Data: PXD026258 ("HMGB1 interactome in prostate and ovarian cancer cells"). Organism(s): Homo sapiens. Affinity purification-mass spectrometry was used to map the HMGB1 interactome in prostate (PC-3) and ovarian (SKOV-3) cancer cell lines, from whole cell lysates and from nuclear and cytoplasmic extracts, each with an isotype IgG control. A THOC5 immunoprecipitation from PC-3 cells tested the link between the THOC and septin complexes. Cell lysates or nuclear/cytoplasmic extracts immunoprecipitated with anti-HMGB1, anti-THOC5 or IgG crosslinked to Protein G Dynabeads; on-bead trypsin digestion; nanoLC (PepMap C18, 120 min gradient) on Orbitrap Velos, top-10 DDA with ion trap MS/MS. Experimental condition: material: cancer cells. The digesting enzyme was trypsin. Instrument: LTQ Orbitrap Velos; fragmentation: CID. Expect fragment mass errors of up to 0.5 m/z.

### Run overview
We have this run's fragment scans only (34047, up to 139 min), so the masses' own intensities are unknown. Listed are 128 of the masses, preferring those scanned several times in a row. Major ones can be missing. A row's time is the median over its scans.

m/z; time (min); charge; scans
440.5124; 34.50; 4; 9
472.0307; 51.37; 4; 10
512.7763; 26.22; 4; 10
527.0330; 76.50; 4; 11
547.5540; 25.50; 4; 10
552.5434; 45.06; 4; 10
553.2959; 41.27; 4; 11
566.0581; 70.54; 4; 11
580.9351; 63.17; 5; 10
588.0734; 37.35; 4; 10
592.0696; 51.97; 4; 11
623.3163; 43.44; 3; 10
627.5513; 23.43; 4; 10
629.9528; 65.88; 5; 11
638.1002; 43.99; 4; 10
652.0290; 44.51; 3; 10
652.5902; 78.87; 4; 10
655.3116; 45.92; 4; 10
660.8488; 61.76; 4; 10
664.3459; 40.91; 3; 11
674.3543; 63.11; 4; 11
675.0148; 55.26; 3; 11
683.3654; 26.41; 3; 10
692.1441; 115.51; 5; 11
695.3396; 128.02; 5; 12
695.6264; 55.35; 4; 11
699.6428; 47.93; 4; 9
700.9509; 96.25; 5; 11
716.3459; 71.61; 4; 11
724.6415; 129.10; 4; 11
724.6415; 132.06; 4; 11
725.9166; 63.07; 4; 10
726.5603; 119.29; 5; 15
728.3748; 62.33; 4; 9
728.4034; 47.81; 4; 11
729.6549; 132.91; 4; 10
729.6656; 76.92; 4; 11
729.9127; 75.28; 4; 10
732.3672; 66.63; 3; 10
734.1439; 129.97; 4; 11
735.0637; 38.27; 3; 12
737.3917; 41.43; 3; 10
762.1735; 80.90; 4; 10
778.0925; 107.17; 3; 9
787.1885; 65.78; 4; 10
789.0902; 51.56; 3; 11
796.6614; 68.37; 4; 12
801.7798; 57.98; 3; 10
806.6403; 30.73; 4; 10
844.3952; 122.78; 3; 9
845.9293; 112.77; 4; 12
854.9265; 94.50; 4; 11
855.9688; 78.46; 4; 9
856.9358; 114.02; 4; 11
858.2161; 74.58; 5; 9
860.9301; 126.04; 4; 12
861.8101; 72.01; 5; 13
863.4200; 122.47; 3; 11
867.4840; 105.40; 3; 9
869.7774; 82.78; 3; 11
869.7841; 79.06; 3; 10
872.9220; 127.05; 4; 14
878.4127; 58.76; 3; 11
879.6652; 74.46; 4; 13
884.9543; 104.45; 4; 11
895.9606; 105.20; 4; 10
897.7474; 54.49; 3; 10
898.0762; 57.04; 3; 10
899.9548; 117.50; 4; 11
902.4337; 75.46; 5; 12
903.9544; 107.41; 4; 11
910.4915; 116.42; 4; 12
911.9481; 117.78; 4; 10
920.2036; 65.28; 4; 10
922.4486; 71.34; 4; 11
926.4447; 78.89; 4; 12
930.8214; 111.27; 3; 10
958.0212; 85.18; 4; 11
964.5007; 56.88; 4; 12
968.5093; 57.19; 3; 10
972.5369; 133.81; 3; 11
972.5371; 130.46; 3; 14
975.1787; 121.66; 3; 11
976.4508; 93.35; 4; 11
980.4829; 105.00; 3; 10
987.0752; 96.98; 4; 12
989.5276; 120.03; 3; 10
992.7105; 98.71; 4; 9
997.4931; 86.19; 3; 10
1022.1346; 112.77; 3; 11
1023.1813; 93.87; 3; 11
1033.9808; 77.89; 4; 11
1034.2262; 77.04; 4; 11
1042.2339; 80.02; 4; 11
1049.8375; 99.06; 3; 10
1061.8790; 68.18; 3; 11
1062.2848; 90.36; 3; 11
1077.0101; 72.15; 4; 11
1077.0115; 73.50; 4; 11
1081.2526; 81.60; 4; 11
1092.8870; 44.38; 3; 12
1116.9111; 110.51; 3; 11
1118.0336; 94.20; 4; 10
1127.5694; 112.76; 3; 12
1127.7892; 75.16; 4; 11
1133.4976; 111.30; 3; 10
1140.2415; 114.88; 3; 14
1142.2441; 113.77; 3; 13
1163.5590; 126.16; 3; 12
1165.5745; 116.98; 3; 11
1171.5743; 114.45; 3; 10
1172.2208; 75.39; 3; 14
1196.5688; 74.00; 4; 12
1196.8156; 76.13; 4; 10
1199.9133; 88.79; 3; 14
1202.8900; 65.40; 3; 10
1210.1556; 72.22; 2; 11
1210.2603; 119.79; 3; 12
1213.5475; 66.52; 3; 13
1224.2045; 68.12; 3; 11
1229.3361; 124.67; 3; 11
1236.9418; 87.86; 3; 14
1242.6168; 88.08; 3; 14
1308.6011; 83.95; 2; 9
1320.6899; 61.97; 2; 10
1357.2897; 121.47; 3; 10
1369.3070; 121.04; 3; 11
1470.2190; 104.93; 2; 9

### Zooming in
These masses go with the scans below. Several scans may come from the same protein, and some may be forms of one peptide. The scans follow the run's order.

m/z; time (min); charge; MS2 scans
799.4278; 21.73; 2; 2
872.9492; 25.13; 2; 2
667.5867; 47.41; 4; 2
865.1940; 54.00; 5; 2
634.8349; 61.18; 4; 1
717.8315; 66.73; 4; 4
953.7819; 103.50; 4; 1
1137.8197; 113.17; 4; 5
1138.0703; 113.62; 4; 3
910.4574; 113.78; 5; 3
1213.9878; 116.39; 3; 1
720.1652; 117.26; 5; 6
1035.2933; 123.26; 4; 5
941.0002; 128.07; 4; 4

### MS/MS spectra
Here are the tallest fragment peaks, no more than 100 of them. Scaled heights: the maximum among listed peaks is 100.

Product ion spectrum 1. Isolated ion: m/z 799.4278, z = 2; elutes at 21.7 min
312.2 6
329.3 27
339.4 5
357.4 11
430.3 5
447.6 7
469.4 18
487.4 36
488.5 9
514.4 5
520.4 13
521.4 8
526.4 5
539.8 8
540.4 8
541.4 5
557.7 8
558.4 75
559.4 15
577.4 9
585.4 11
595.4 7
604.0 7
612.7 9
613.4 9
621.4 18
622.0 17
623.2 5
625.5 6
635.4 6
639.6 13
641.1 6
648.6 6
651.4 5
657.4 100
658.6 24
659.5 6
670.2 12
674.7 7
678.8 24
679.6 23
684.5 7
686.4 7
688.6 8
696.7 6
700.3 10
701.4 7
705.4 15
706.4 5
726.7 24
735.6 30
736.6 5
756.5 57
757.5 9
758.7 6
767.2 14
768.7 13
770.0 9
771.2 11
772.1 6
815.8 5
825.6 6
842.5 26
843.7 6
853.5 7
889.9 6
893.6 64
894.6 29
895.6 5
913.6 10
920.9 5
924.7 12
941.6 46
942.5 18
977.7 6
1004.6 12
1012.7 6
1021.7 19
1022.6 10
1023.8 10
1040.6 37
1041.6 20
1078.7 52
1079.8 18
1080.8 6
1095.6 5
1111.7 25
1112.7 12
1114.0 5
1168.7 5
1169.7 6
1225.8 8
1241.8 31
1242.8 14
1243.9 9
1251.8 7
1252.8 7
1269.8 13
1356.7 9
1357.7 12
What each peak is:
mz,ion
430.3,y4
487.4,y5 +G
558.4,y6 +A
657.4,y7 +V
756.5,y8 +V
893.6,y9 +H
1021.7,y10 +Q
1078.7,y11 +G
1241.8,y12 +Y
621.4,y12 2+
1356.7,y13 +D
678.8,y13 2+
735.6,y14 2+ +L
357.4,b3 +KLD
520.4,b4 +Y
577.4,b5 +G
705.4,b6 +Q
842.5,b7 +H
941.6,b8 +V
1040.6,b9 +V
1111.7,b10 +A
1168.7,b11 +G
1269.8,b12 +T
312.2,y3-NH3
469.4,y5-H2O
1004.6,y10-NH3
339.4,b3-H2O
825.6,b7-NH3
1251.8,b12-H2O
1012.7,a9
329.3,y3 or a3
488.5,y5 isotope
658.6,y7 isotope
706.4,b6 isotope
757.5,y8 isotope
843.7,b7 isotope
894.6,y9 isotope
942.5,b8 isotope
1041.6,b9 isotope
1079.8,y11 isotope
1112.7,b10 isotope
1242.8,y12 isotope
Leading candidate: KLDYGQHVVAGTPGR
P(correct): 99%
Close rivals: n/a

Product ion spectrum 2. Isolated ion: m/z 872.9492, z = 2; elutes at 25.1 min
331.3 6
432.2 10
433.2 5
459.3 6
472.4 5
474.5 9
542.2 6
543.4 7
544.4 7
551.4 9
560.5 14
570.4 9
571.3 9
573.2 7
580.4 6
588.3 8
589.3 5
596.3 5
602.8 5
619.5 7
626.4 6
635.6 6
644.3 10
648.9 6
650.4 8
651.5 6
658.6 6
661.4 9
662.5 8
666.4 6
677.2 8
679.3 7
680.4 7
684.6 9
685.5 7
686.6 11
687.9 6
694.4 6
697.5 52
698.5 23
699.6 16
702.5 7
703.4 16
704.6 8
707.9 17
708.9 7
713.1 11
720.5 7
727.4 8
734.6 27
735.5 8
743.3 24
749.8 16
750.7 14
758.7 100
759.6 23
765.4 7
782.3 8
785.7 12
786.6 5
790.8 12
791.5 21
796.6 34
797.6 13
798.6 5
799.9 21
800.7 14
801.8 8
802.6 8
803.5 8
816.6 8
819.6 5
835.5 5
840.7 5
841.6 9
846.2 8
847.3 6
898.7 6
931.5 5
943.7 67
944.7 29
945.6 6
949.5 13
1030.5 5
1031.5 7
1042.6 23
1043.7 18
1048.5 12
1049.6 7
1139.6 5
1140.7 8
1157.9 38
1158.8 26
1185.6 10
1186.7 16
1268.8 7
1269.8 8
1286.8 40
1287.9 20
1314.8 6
What each peak is:
mz,ion
331.3,y3 +AIK
560.5,y5 +QT
697.5,y6 +H
796.6,y7 +V
943.7,y8 +F
472.4,y8 2+
1042.6,y9 +V
1157.9,y10 +D
1286.8,y11 +E
758.7,y13 2+ +TK
459.3,b4
588.3,b5 +E
703.4,b6 +D
802.6,b7 +V
949.5,b8 +F
1048.5,b9 +V
1185.6,b10 +H
543.4,y5-NH3
1139.6,y10-H2O
1140.7,y10-NH3
1268.8,y11-H2O
1269.8,y11-NH3
570.4,b5-H2O
571.3,b5-NH3
931.5,b8-H2O
1030.5,b9-H2O
1031.5,b9-NH3
707.9,y12 2+ or b12 2+
698.5,y6 isotope
704.6,b6 isotope
797.6,y7 isotope
944.7,y8 isotope
1043.7,y9 isotope
1049.6,b9 isotope
1158.8,y10 isotope
1287.9,y11 isotope
Leading candidate: NDTKEDVFVHQTAIK
P(correct): 99%
Close rivals: n/a

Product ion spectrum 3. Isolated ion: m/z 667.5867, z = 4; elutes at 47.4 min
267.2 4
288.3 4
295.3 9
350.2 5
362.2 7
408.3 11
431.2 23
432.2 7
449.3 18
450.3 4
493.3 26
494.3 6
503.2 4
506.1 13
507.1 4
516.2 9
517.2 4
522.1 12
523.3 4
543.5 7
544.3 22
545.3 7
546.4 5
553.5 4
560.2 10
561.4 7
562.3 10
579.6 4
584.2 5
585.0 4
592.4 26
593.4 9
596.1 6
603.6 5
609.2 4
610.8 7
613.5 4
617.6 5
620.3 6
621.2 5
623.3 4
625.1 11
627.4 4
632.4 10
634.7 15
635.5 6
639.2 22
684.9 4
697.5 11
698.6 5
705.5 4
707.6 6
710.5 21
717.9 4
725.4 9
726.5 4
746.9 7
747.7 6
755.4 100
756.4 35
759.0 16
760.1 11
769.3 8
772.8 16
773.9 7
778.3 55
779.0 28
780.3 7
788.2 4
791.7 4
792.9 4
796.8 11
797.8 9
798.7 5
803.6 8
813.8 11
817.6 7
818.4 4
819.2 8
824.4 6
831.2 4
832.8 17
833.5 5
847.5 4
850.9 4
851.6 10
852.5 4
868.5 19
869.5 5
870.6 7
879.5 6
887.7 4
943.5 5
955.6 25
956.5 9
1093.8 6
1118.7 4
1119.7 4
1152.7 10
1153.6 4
Relative to scan 2, the neutral mass is about 922.43 Da heavier. The peaks in common include scan 2's y5, y6 and y8.
What each peak is:
mz,ion
560.2,y5
697.5,y6 +H
943.5,y8 +FV
506.1,y13 3+
778.3,y20 3+
832.8,y21 3+ +Y
851.6,y22 3+ +G
1152.7,b10
755.4,b13 2+ +TKE
813.8,b14 2+ +D
522.1,b5-H2O or y9 2+
698.6,y6 isotope
1153.6,b10 isotope
Leading candidate: N[Deamidated]GYGFINRNDTKEDVFVHQTAIK
P(correct): 80%
Close rivals: NGYGFINRN[Deamidated]DTKEDVFVHQTAIK (confidence 5%); NGYGFIN[Deamidated]RNDTKEDVFVHQTAIK (confidence 5%)
These differ only in where the modification sits.

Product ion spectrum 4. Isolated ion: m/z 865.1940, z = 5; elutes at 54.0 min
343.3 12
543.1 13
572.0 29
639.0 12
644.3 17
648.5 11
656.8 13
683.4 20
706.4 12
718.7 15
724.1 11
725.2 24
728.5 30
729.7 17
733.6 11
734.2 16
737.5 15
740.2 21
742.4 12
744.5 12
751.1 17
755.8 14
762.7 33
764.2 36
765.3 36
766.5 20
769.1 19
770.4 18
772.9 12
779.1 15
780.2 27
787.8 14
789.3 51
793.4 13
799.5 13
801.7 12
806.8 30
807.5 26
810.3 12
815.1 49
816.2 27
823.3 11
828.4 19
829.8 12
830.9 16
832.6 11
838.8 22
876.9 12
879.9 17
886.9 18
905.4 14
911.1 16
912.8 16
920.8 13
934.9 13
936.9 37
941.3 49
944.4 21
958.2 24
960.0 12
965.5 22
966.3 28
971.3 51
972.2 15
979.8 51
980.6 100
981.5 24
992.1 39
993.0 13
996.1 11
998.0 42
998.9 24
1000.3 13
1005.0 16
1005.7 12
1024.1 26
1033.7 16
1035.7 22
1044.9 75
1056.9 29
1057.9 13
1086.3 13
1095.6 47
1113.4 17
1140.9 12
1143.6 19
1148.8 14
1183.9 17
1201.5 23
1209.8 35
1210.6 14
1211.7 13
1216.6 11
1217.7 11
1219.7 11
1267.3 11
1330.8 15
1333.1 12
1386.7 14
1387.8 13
What each peak is:
mz,ion
815.1,y15 2+
979.8,y18 2+ +SDQ
1209.8,y22 2+
998.0,y27 3+
Leading candidate: SSISSVLKDPDSNPYSLLDNTESDQTADTDASESHHSTNR picked at isotope +1
P(correct): 55%
Close rivals: SSISSVLKDPDSNPYSLLDNTESDQ[Deamidated]TADTDASESHHSTNR (confidence 15%)

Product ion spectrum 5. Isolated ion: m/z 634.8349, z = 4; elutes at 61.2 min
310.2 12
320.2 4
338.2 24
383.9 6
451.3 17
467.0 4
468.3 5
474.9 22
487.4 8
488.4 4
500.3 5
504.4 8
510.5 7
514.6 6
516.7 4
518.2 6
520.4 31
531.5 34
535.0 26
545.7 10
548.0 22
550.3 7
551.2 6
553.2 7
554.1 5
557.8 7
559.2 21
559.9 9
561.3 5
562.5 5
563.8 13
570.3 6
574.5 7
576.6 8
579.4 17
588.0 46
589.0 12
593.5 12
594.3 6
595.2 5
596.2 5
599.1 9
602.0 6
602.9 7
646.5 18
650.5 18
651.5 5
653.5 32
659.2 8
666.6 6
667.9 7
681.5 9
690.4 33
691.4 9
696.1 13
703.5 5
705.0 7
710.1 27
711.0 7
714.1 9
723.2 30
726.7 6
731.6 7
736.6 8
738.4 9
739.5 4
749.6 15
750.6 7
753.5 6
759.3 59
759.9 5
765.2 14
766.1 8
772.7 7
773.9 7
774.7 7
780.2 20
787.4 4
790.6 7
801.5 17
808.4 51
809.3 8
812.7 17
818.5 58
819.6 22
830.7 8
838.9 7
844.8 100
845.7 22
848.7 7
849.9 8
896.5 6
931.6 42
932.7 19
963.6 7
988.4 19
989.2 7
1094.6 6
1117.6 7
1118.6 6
What each peak is:
mz,ion
574.5,y5
703.5,y6 +E
790.6,y7 +S
474.9,y9 2+ +SA
531.5,y10 2+ +L
588.0,y11 2+ +I
653.5,y12 2+ +M
710.1,y13 2+ +L
988.4,y18 2+
808.4,y21 3+ +FYH
561.3,b4
787.4,b6 +PE
559.9,b9 2+ +TTQ[Deamidated]
738.4,b12 2+ +LMI
Leading candidate: IFYHPETTQ[Deamidated]LMILSASEATVKR
P(correct): 85%
Close rivals: n/a

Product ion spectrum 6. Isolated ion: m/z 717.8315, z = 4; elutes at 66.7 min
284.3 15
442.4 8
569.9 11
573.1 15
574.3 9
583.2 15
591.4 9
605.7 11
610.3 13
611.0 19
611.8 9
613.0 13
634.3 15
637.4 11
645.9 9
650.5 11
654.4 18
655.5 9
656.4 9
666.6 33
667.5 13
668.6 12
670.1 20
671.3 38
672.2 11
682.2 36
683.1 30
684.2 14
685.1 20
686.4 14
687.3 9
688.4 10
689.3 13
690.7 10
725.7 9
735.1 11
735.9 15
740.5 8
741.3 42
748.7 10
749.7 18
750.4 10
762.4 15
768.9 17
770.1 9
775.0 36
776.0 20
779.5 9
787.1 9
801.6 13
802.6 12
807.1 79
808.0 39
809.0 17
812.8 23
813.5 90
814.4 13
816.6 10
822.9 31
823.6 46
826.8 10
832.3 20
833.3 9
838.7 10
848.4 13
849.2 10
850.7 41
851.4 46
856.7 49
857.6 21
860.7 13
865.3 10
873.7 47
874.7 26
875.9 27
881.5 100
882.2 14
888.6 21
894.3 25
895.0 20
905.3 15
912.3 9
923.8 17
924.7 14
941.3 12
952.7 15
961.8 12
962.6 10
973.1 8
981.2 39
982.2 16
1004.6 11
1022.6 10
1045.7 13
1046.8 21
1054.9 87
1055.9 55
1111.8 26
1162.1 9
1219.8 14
What each peak is:
mz,ion
851.4,y7
685.1,y12 2+
822.9,y14 2+ +FE
873.7,y15 2+ +T
923.8,y16 2+ +T
981.2,y17 2+ +N
1054.9,y18 2+ +F
741.3,y19 3+ +L
775.0,y20 3+ +T
686.4,b12 2+
801.6,b14 2+ +ET
856.7,y22 3+ or b15-H2O 2+
Leading candidate: STLMNTLFNTTFETEEASHHEACVR
P(correct): 90%
Close rivals: n/a

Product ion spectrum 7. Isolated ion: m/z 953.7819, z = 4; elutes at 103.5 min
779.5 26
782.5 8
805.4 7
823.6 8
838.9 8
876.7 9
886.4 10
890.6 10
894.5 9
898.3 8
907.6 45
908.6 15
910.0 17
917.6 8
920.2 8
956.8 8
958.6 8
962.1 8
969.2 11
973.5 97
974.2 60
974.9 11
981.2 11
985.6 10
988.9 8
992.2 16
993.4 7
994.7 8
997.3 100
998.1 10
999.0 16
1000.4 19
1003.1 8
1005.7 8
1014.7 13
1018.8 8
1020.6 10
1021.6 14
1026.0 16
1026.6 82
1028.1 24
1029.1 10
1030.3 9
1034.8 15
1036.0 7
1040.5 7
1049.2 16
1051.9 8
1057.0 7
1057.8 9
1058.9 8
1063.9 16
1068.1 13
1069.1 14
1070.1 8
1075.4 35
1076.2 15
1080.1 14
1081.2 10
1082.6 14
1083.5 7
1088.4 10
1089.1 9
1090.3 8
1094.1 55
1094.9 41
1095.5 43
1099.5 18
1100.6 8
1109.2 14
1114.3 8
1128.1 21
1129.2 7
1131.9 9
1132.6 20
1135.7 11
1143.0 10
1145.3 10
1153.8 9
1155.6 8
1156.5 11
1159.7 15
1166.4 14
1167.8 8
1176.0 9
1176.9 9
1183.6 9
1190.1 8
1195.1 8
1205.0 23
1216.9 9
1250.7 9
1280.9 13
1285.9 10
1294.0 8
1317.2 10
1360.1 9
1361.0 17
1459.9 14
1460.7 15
What each peak is: none
Leading candidate: none found

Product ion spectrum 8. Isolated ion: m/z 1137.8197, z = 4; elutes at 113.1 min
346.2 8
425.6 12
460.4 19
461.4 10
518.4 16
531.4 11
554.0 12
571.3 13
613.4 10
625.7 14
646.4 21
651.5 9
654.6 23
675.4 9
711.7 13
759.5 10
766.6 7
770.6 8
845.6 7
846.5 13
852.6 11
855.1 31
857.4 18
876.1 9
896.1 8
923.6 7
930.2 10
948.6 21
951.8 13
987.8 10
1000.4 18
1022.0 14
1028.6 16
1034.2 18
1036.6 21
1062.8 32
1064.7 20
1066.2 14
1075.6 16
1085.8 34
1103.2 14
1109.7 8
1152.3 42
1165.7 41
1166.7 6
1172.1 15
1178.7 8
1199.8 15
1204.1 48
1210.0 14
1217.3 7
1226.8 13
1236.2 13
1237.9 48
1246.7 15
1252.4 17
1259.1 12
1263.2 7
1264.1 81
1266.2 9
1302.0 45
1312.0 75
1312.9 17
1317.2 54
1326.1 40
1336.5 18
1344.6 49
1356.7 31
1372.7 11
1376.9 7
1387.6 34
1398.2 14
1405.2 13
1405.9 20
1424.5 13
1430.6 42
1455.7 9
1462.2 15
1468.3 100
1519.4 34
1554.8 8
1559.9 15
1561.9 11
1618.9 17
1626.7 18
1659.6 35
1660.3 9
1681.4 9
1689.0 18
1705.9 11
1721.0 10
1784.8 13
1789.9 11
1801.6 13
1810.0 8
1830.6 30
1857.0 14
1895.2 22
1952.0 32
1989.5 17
What each peak is:
mz,ion
518.4,y4
646.4,y5 +Q
759.5,y6 +L
1036.6,y8 +NY
1165.7,y9 +E
1626.7,y13
1336.5,y34 3+
613.4,b6
1266.2,b23 2+
1405.2,b25 2+ +DY
1519.4,b27 2+ +ID
1618.9,b29 2+ +AQ
1264.1,b33 3+
1952.0,b34 2+ +L
1302.0,b34 3+
1344.6,b35 3+ +Q
1387.6,b36 3+ +E
1430.6,b37 3+ +E
1468.3,b38 3+ +L
1462.2,b26 2+ or b38-H2O 3+
1166.7,y9 isotope
Leading candidate: LTIVDAVGFGDQINKDESYRPIVDYIDAQFENYLQEELK
P(correct): 90%
Close rivals: n/a

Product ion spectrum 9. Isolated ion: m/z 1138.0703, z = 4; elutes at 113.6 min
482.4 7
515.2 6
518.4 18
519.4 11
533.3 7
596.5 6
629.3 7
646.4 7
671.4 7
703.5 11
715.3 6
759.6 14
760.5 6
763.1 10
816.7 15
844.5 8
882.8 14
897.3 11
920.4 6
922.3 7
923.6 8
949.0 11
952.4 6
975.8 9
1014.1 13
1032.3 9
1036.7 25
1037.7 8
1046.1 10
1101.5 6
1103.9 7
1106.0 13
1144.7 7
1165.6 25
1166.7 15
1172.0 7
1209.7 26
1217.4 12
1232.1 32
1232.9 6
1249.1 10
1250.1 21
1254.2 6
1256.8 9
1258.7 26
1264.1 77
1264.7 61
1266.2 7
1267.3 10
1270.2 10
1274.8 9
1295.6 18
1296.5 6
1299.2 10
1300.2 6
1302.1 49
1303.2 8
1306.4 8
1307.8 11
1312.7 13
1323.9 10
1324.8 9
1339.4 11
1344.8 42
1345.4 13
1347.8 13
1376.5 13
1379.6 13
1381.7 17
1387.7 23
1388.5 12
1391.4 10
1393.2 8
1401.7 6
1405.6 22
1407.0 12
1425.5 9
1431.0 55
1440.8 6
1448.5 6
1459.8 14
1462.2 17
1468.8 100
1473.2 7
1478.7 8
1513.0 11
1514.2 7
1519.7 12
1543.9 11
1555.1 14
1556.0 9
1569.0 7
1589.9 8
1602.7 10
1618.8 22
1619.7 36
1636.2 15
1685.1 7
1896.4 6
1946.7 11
What each peak is:
mz,ion
518.4,y4
646.4,y5 +Q
759.6,y6 +L
1036.7,y8 +NY
1165.6,y9 +E
1312.7,y10 +F
1440.8,y11 +Q
1266.2,b23 2+
1405.6,b25 2+ +DY
1519.7,b27 2+ +ID
1555.1,b28 2+ +A
1618.8,b29 2+ +Q
1264.1,b33 3+
1302.1,b34 3+ +L
1387.7,b36 3+ +QE
1323.9,y21 2+ or b24 2+
760.5,y6 isotope
1037.7,y8 isotope
1166.7,y9 isotope
Leading candidate: LTIVDAVGFGDQINKDESYRPIVDYIDAQFENYLQEELK picked at isotope +1
P(correct): 70%
Close rivals: LTIVDAVGFGDQIN[Deamidated]KDESYRPIVDYIDAQFENYLQEELK (confidence 10%); LTIVDAVGFGDQ[Deamidated]INKDESYRPIVDYIDAQFENYLQEELK (confidence 5%)

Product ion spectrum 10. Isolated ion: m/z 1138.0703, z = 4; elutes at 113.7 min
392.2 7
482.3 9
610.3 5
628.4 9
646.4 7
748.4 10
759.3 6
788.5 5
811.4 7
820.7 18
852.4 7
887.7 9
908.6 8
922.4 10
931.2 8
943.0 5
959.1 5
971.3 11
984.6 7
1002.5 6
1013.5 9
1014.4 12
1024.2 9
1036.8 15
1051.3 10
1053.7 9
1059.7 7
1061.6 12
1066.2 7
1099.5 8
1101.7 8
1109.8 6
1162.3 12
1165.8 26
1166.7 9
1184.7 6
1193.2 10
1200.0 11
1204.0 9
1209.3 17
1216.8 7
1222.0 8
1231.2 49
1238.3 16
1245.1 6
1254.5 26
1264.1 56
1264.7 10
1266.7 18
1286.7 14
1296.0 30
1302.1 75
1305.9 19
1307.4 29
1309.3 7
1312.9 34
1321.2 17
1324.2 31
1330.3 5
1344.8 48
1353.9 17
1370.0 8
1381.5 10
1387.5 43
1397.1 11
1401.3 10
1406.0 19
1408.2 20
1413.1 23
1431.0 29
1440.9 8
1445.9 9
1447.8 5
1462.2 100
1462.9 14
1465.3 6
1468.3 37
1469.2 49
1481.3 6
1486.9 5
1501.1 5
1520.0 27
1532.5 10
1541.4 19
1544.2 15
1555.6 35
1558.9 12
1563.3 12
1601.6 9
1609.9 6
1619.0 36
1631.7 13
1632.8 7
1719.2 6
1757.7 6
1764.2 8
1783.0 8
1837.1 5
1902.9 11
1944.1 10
What each peak is:
mz,ion
646.4,y5
759.3,y6 +L
922.4,y7 +Y
1165.8,y9 +EN
1312.9,y10 +F
1440.9,y11 +Q
1902.9,y15
1193.2,y29 3+
1408.2,y36 3+
1445.9,y37 3+ +I
1216.8,b12
1266.7,b23 2+
1406.0,b25 2+ +DY
1462.2,b26 2+ +I
1520.0,b27 2+ +D
1555.6,b28 2+ +A
1619.0,b29 2+ +Q
1757.7,b31 2+ +FE
1302.1,b34 3+ +NYL
1344.8,b35 3+ +Q
1431.0,b37 3+ +EE
1468.3,b38 3+ +L
628.4,y5-H2O
1166.7,y9 isotope
Leading candidate: LTIVDAVGFGDQIN[Deamidated]KDESYRPIVDYIDAQFENYLQEELK
P(correct): 40%
Close rivals: LTIVDAVGFGDQ[Deamidated]INKDESYRPIVDYIDAQFENYLQEELK (confidence 15%); LTIVDAVGFGDQINKDESYRPIVDYIDAQFENYLQEELK picked at isotope +1 (confidence 15%); LTIVDAVGFGDQINKDESYR[Deamidated]PIVDYIDAQFENYLQEELK (confidence 5%)

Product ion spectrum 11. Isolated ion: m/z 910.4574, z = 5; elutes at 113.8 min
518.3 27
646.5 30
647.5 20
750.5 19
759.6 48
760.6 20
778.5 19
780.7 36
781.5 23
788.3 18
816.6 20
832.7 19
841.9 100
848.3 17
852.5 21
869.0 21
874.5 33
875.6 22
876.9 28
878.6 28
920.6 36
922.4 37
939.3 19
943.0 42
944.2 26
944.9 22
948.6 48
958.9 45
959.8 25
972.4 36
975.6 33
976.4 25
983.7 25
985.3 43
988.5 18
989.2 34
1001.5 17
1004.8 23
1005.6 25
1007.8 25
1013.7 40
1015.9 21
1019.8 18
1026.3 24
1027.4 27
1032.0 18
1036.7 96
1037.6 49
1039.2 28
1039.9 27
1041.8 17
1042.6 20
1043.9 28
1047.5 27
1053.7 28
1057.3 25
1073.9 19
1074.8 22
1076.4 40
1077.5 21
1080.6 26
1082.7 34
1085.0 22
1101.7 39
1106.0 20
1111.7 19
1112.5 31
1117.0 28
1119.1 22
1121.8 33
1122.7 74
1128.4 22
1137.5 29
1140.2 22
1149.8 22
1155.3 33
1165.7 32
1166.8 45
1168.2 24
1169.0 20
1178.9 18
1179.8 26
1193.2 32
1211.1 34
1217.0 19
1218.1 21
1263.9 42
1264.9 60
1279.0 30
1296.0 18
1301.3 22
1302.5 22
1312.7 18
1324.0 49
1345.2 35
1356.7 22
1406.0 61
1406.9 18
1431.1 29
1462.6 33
Same neutral mass as scan 8, in a different charge state. Shared peaks include that scan's y4, y5, y6, y8 and y9.
What each peak is:
mz,ion
518.3,y4
646.5,y5 +Q
759.6,y6 +L
922.4,y7 +Y
1036.7,y8 +N
1165.7,y9 +E
1312.7,y10 +F
1111.7,b20 2+ or y27 3+
1324.0,y21 2+ or b24 2+
760.6,y6 isotope
1037.6,y8 isotope
Leading candidate: LTIVDAVGFGDQINKDESYRPIVDYIDAQFENYLQEELK
P(correct): 90%
Close rivals: n/a

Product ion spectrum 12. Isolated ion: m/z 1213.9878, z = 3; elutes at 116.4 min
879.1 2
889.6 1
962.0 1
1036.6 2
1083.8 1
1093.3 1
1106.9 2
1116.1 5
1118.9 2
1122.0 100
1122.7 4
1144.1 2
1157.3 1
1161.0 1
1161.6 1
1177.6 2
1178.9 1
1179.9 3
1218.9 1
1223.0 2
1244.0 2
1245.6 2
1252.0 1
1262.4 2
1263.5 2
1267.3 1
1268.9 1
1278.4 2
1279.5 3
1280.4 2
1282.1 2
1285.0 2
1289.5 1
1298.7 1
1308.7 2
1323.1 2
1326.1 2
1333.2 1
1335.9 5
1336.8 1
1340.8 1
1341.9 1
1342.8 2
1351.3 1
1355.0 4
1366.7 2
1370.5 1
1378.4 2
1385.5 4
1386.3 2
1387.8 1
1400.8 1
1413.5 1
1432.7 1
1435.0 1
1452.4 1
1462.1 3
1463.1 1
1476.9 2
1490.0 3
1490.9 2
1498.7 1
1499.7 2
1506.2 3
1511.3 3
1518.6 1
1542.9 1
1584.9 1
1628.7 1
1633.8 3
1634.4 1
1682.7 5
What each peak is:
mz,ion
1279.5,y22 2+
1385.5,y24 2+ +VL
1122.0,y30 3+
Leading candidate: YLPPATQVVLISATLPHEILEMTNKFMTDPIR picked at isotope +1
P(correct): 70%
Close rivals: YLPPATQVVLISATLPHEILEMTN[Deamidated]KFMTDPIR (confidence 10%)
The 1 Da shift has two readings: isotope or deamidation.

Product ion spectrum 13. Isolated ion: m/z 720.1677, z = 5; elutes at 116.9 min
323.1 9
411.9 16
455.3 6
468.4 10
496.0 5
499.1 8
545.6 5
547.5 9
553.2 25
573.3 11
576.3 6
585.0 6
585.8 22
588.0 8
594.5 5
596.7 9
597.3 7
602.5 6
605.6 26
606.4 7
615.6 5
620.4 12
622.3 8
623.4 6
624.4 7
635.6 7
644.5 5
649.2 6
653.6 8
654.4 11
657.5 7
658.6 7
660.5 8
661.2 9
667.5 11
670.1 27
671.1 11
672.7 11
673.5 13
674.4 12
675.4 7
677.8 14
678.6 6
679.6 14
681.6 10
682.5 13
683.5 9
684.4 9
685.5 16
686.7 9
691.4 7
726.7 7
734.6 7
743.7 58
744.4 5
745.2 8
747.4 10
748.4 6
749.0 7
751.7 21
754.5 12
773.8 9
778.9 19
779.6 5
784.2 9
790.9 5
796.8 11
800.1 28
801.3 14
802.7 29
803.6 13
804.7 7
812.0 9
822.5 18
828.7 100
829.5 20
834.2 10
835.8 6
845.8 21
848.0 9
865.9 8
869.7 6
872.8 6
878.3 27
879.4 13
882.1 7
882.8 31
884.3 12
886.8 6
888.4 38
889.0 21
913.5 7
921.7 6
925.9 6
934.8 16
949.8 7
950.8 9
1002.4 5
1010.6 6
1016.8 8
What each peak is: none
Leading candidate: no peptide assigned

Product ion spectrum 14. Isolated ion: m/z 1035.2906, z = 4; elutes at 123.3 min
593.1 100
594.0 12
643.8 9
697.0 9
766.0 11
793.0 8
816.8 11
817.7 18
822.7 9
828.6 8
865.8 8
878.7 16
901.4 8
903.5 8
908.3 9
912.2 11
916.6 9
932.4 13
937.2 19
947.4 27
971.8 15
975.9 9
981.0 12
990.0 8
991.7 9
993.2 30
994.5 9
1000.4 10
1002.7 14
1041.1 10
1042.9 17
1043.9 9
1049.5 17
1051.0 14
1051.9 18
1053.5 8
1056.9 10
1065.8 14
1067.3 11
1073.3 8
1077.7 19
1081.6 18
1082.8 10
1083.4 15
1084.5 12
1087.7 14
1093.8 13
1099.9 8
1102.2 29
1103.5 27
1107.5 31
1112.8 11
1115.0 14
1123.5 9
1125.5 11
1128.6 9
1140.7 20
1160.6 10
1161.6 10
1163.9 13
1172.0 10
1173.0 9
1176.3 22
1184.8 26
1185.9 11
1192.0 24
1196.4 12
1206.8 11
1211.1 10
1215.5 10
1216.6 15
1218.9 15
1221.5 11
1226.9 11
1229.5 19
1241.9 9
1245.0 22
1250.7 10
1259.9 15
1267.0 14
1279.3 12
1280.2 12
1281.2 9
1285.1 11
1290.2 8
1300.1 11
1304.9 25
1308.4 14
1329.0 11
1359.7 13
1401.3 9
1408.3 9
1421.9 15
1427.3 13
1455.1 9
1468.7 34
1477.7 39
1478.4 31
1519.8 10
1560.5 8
What each peak is:
mz,ion
903.5,y8
1087.7,y10 +PS
593.1,y11 2+ +P
865.8,b17 2+
901.4,b18 2+ +A
937.2,b19 2+ +A
993.2,b20 2+ +L
1067.3,b21 2+ +F
1427.3,b27 2+
1477.7,b28 2+ +T
1468.7,b28-H2O 2+
Leading candidate: AQ[Deamidated]LLGEGFADESLDLVAAALFLHPEPFTPPSSPQVGFLR
P(correct): 35%
Close rivals: AQLLGEGFADESLDLVAAALFLHPEPFTPPSSPQ[Deamidated]VGFLR (confidence 15%)
These differ only in where the modification sits.

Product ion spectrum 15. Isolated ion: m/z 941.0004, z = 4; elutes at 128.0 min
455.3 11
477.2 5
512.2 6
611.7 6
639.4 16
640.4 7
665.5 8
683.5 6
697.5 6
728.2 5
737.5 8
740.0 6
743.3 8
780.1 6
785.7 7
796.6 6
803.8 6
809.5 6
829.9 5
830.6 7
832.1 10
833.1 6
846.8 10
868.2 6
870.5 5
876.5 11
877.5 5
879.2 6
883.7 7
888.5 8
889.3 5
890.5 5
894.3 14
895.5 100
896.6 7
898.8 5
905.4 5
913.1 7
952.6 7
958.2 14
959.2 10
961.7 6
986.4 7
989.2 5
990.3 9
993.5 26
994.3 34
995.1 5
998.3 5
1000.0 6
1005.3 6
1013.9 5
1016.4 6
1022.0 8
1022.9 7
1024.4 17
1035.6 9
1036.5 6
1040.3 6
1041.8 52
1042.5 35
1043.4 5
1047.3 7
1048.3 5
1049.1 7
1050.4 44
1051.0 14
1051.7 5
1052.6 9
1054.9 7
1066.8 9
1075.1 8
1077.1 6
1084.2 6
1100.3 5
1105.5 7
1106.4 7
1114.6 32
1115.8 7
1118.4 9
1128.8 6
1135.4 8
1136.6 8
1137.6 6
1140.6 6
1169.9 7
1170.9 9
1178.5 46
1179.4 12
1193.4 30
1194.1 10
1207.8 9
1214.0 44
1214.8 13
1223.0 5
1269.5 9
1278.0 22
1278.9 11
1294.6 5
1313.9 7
What each peak is:
mz,ion
958.2,y16 2+
993.5,y17 2+ +A
1050.4,y18 2+ +L
1114.6,y19 2+ +Q
743.3,y19 3+
1178.5,y20 2+ +Q
1214.0,y21 2+ +A
1278.0,y22 2+ +Q
1041.8,y28 3+
639.4,b6
1207.8,b12
832.1,b16 2+
1052.6,b20 2+
455.3,y4-H2O
640.4,b6 isotope
Leading candidate: LAPEEVPLSAEAQAQQLAQELAWCVEQLELGLKR
P(correct): 90%
Close rivals: n/a

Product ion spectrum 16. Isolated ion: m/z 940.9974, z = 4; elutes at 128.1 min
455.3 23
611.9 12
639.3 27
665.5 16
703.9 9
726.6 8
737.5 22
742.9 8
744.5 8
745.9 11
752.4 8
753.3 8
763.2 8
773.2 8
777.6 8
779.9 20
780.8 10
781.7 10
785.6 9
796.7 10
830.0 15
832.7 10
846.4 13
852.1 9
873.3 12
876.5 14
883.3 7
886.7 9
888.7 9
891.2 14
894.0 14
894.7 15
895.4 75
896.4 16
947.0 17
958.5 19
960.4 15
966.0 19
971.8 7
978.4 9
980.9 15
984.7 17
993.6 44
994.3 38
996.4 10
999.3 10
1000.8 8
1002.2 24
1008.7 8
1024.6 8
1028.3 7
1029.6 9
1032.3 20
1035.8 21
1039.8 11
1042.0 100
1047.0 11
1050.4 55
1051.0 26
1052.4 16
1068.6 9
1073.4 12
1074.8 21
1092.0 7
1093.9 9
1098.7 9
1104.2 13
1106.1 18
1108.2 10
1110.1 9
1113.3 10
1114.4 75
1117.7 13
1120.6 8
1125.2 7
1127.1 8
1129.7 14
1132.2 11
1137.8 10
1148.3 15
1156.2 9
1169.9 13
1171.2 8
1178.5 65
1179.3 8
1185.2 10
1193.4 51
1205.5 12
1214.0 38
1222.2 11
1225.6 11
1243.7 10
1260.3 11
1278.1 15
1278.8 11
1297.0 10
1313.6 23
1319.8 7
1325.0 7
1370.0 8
Same precursor as scan 15 and at about the same time. Recurring here: scan 15's b6, b20 2+, y17 2+, y18 2+, y19 2+, y20 2+ and y21 2+.
What each peak is:
mz,ion
773.2,y13 2+
993.6,y17 2+
1050.4,y18 2+ +L
1114.4,y19 2+ +Q
1178.5,y20 2+ +Q
1214.0,y21 2+ +A
971.8,y26 3+
1193.4,y32 3+
639.3,b6
888.7,b17 2+
1052.4,b20 2+ +AQE
455.3,y4-H2O
Leading candidate: LAPEEVPLSAEAQAQQLAQELAWCVEQLELGLKR
P(correct): 90%
Close rivals: n/a

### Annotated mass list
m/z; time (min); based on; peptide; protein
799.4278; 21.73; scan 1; KLDYGQHVVAGTPGR; EIF4A3
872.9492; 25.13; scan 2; NDTKEDVFVHQTAIK; YBX1 (or a close relative)
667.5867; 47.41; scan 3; N[Deamidated]GYGFINRNDTKEDVFVHQTAIK (site uncertain); YBX1 (or a close relative)
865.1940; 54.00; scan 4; SSISSVLKDPDSNPYSLLDNTESDQTADTDASESHHSTNR picked at isotope +1 (uncertain); FXR1, if the peptide is right
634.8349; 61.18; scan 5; IFYHPETTQ[Deamidated]LMILSASEATVKR; FXR1
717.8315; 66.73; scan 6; STLMNTLFNTTFETEEASHHEACVR; SEPTIN8
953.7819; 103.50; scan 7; not assigned; -
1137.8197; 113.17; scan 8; LTIVDAVGFGDQINKDESYRPIVDYIDAQFENYLQEELK; SEPTIN8
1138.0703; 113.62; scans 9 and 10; LTIVDAVGFGDQINKDESYRPIVDYIDAQFENYLQEELK picked at isotope +1 (modification uncertain); SEPTIN8
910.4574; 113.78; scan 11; LTIVDAVGFGDQINKDESYRPIVDYIDAQFENYLQEELK; SEPTIN8
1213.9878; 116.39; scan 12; YLPPATQVVLISATLPHEILEMTNKFMTDPIR picked at isotope +1 (uncertain); EIF4A3
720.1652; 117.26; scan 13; not assigned; -
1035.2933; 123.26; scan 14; AQ[Deamidated]LLGEGFADESLDLVAAALFLHPEPFTPPSSPQVGFLR (only a guess); NOL6, if the peptide is right
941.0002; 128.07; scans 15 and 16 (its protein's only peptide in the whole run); LAPEEVPLSAEAQAQQLAQELAWCVEQLELGLKR; C8orf33 (rests on one peptide)

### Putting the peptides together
- Scans 1 and 12: 2 peptides of Eukaryotic initiation factor 4A-III (EIF4A3, P38919). These scans cover residues 152-166 and 207-238 of its 411 residues.
- Scans 2 and 3: 2 peptides of Y-box-binding protein 1 (YBX1, P67809). These scans cover residues 70-92 of its 324 residues. Each could also come from a close relative.
- Scans 6, 8, 9, 10 and 11: 2 peptides of Septin-8 (SEPTIN8, Q92599). These scans cover residues 58-82 and 99-137 of its 483 residues.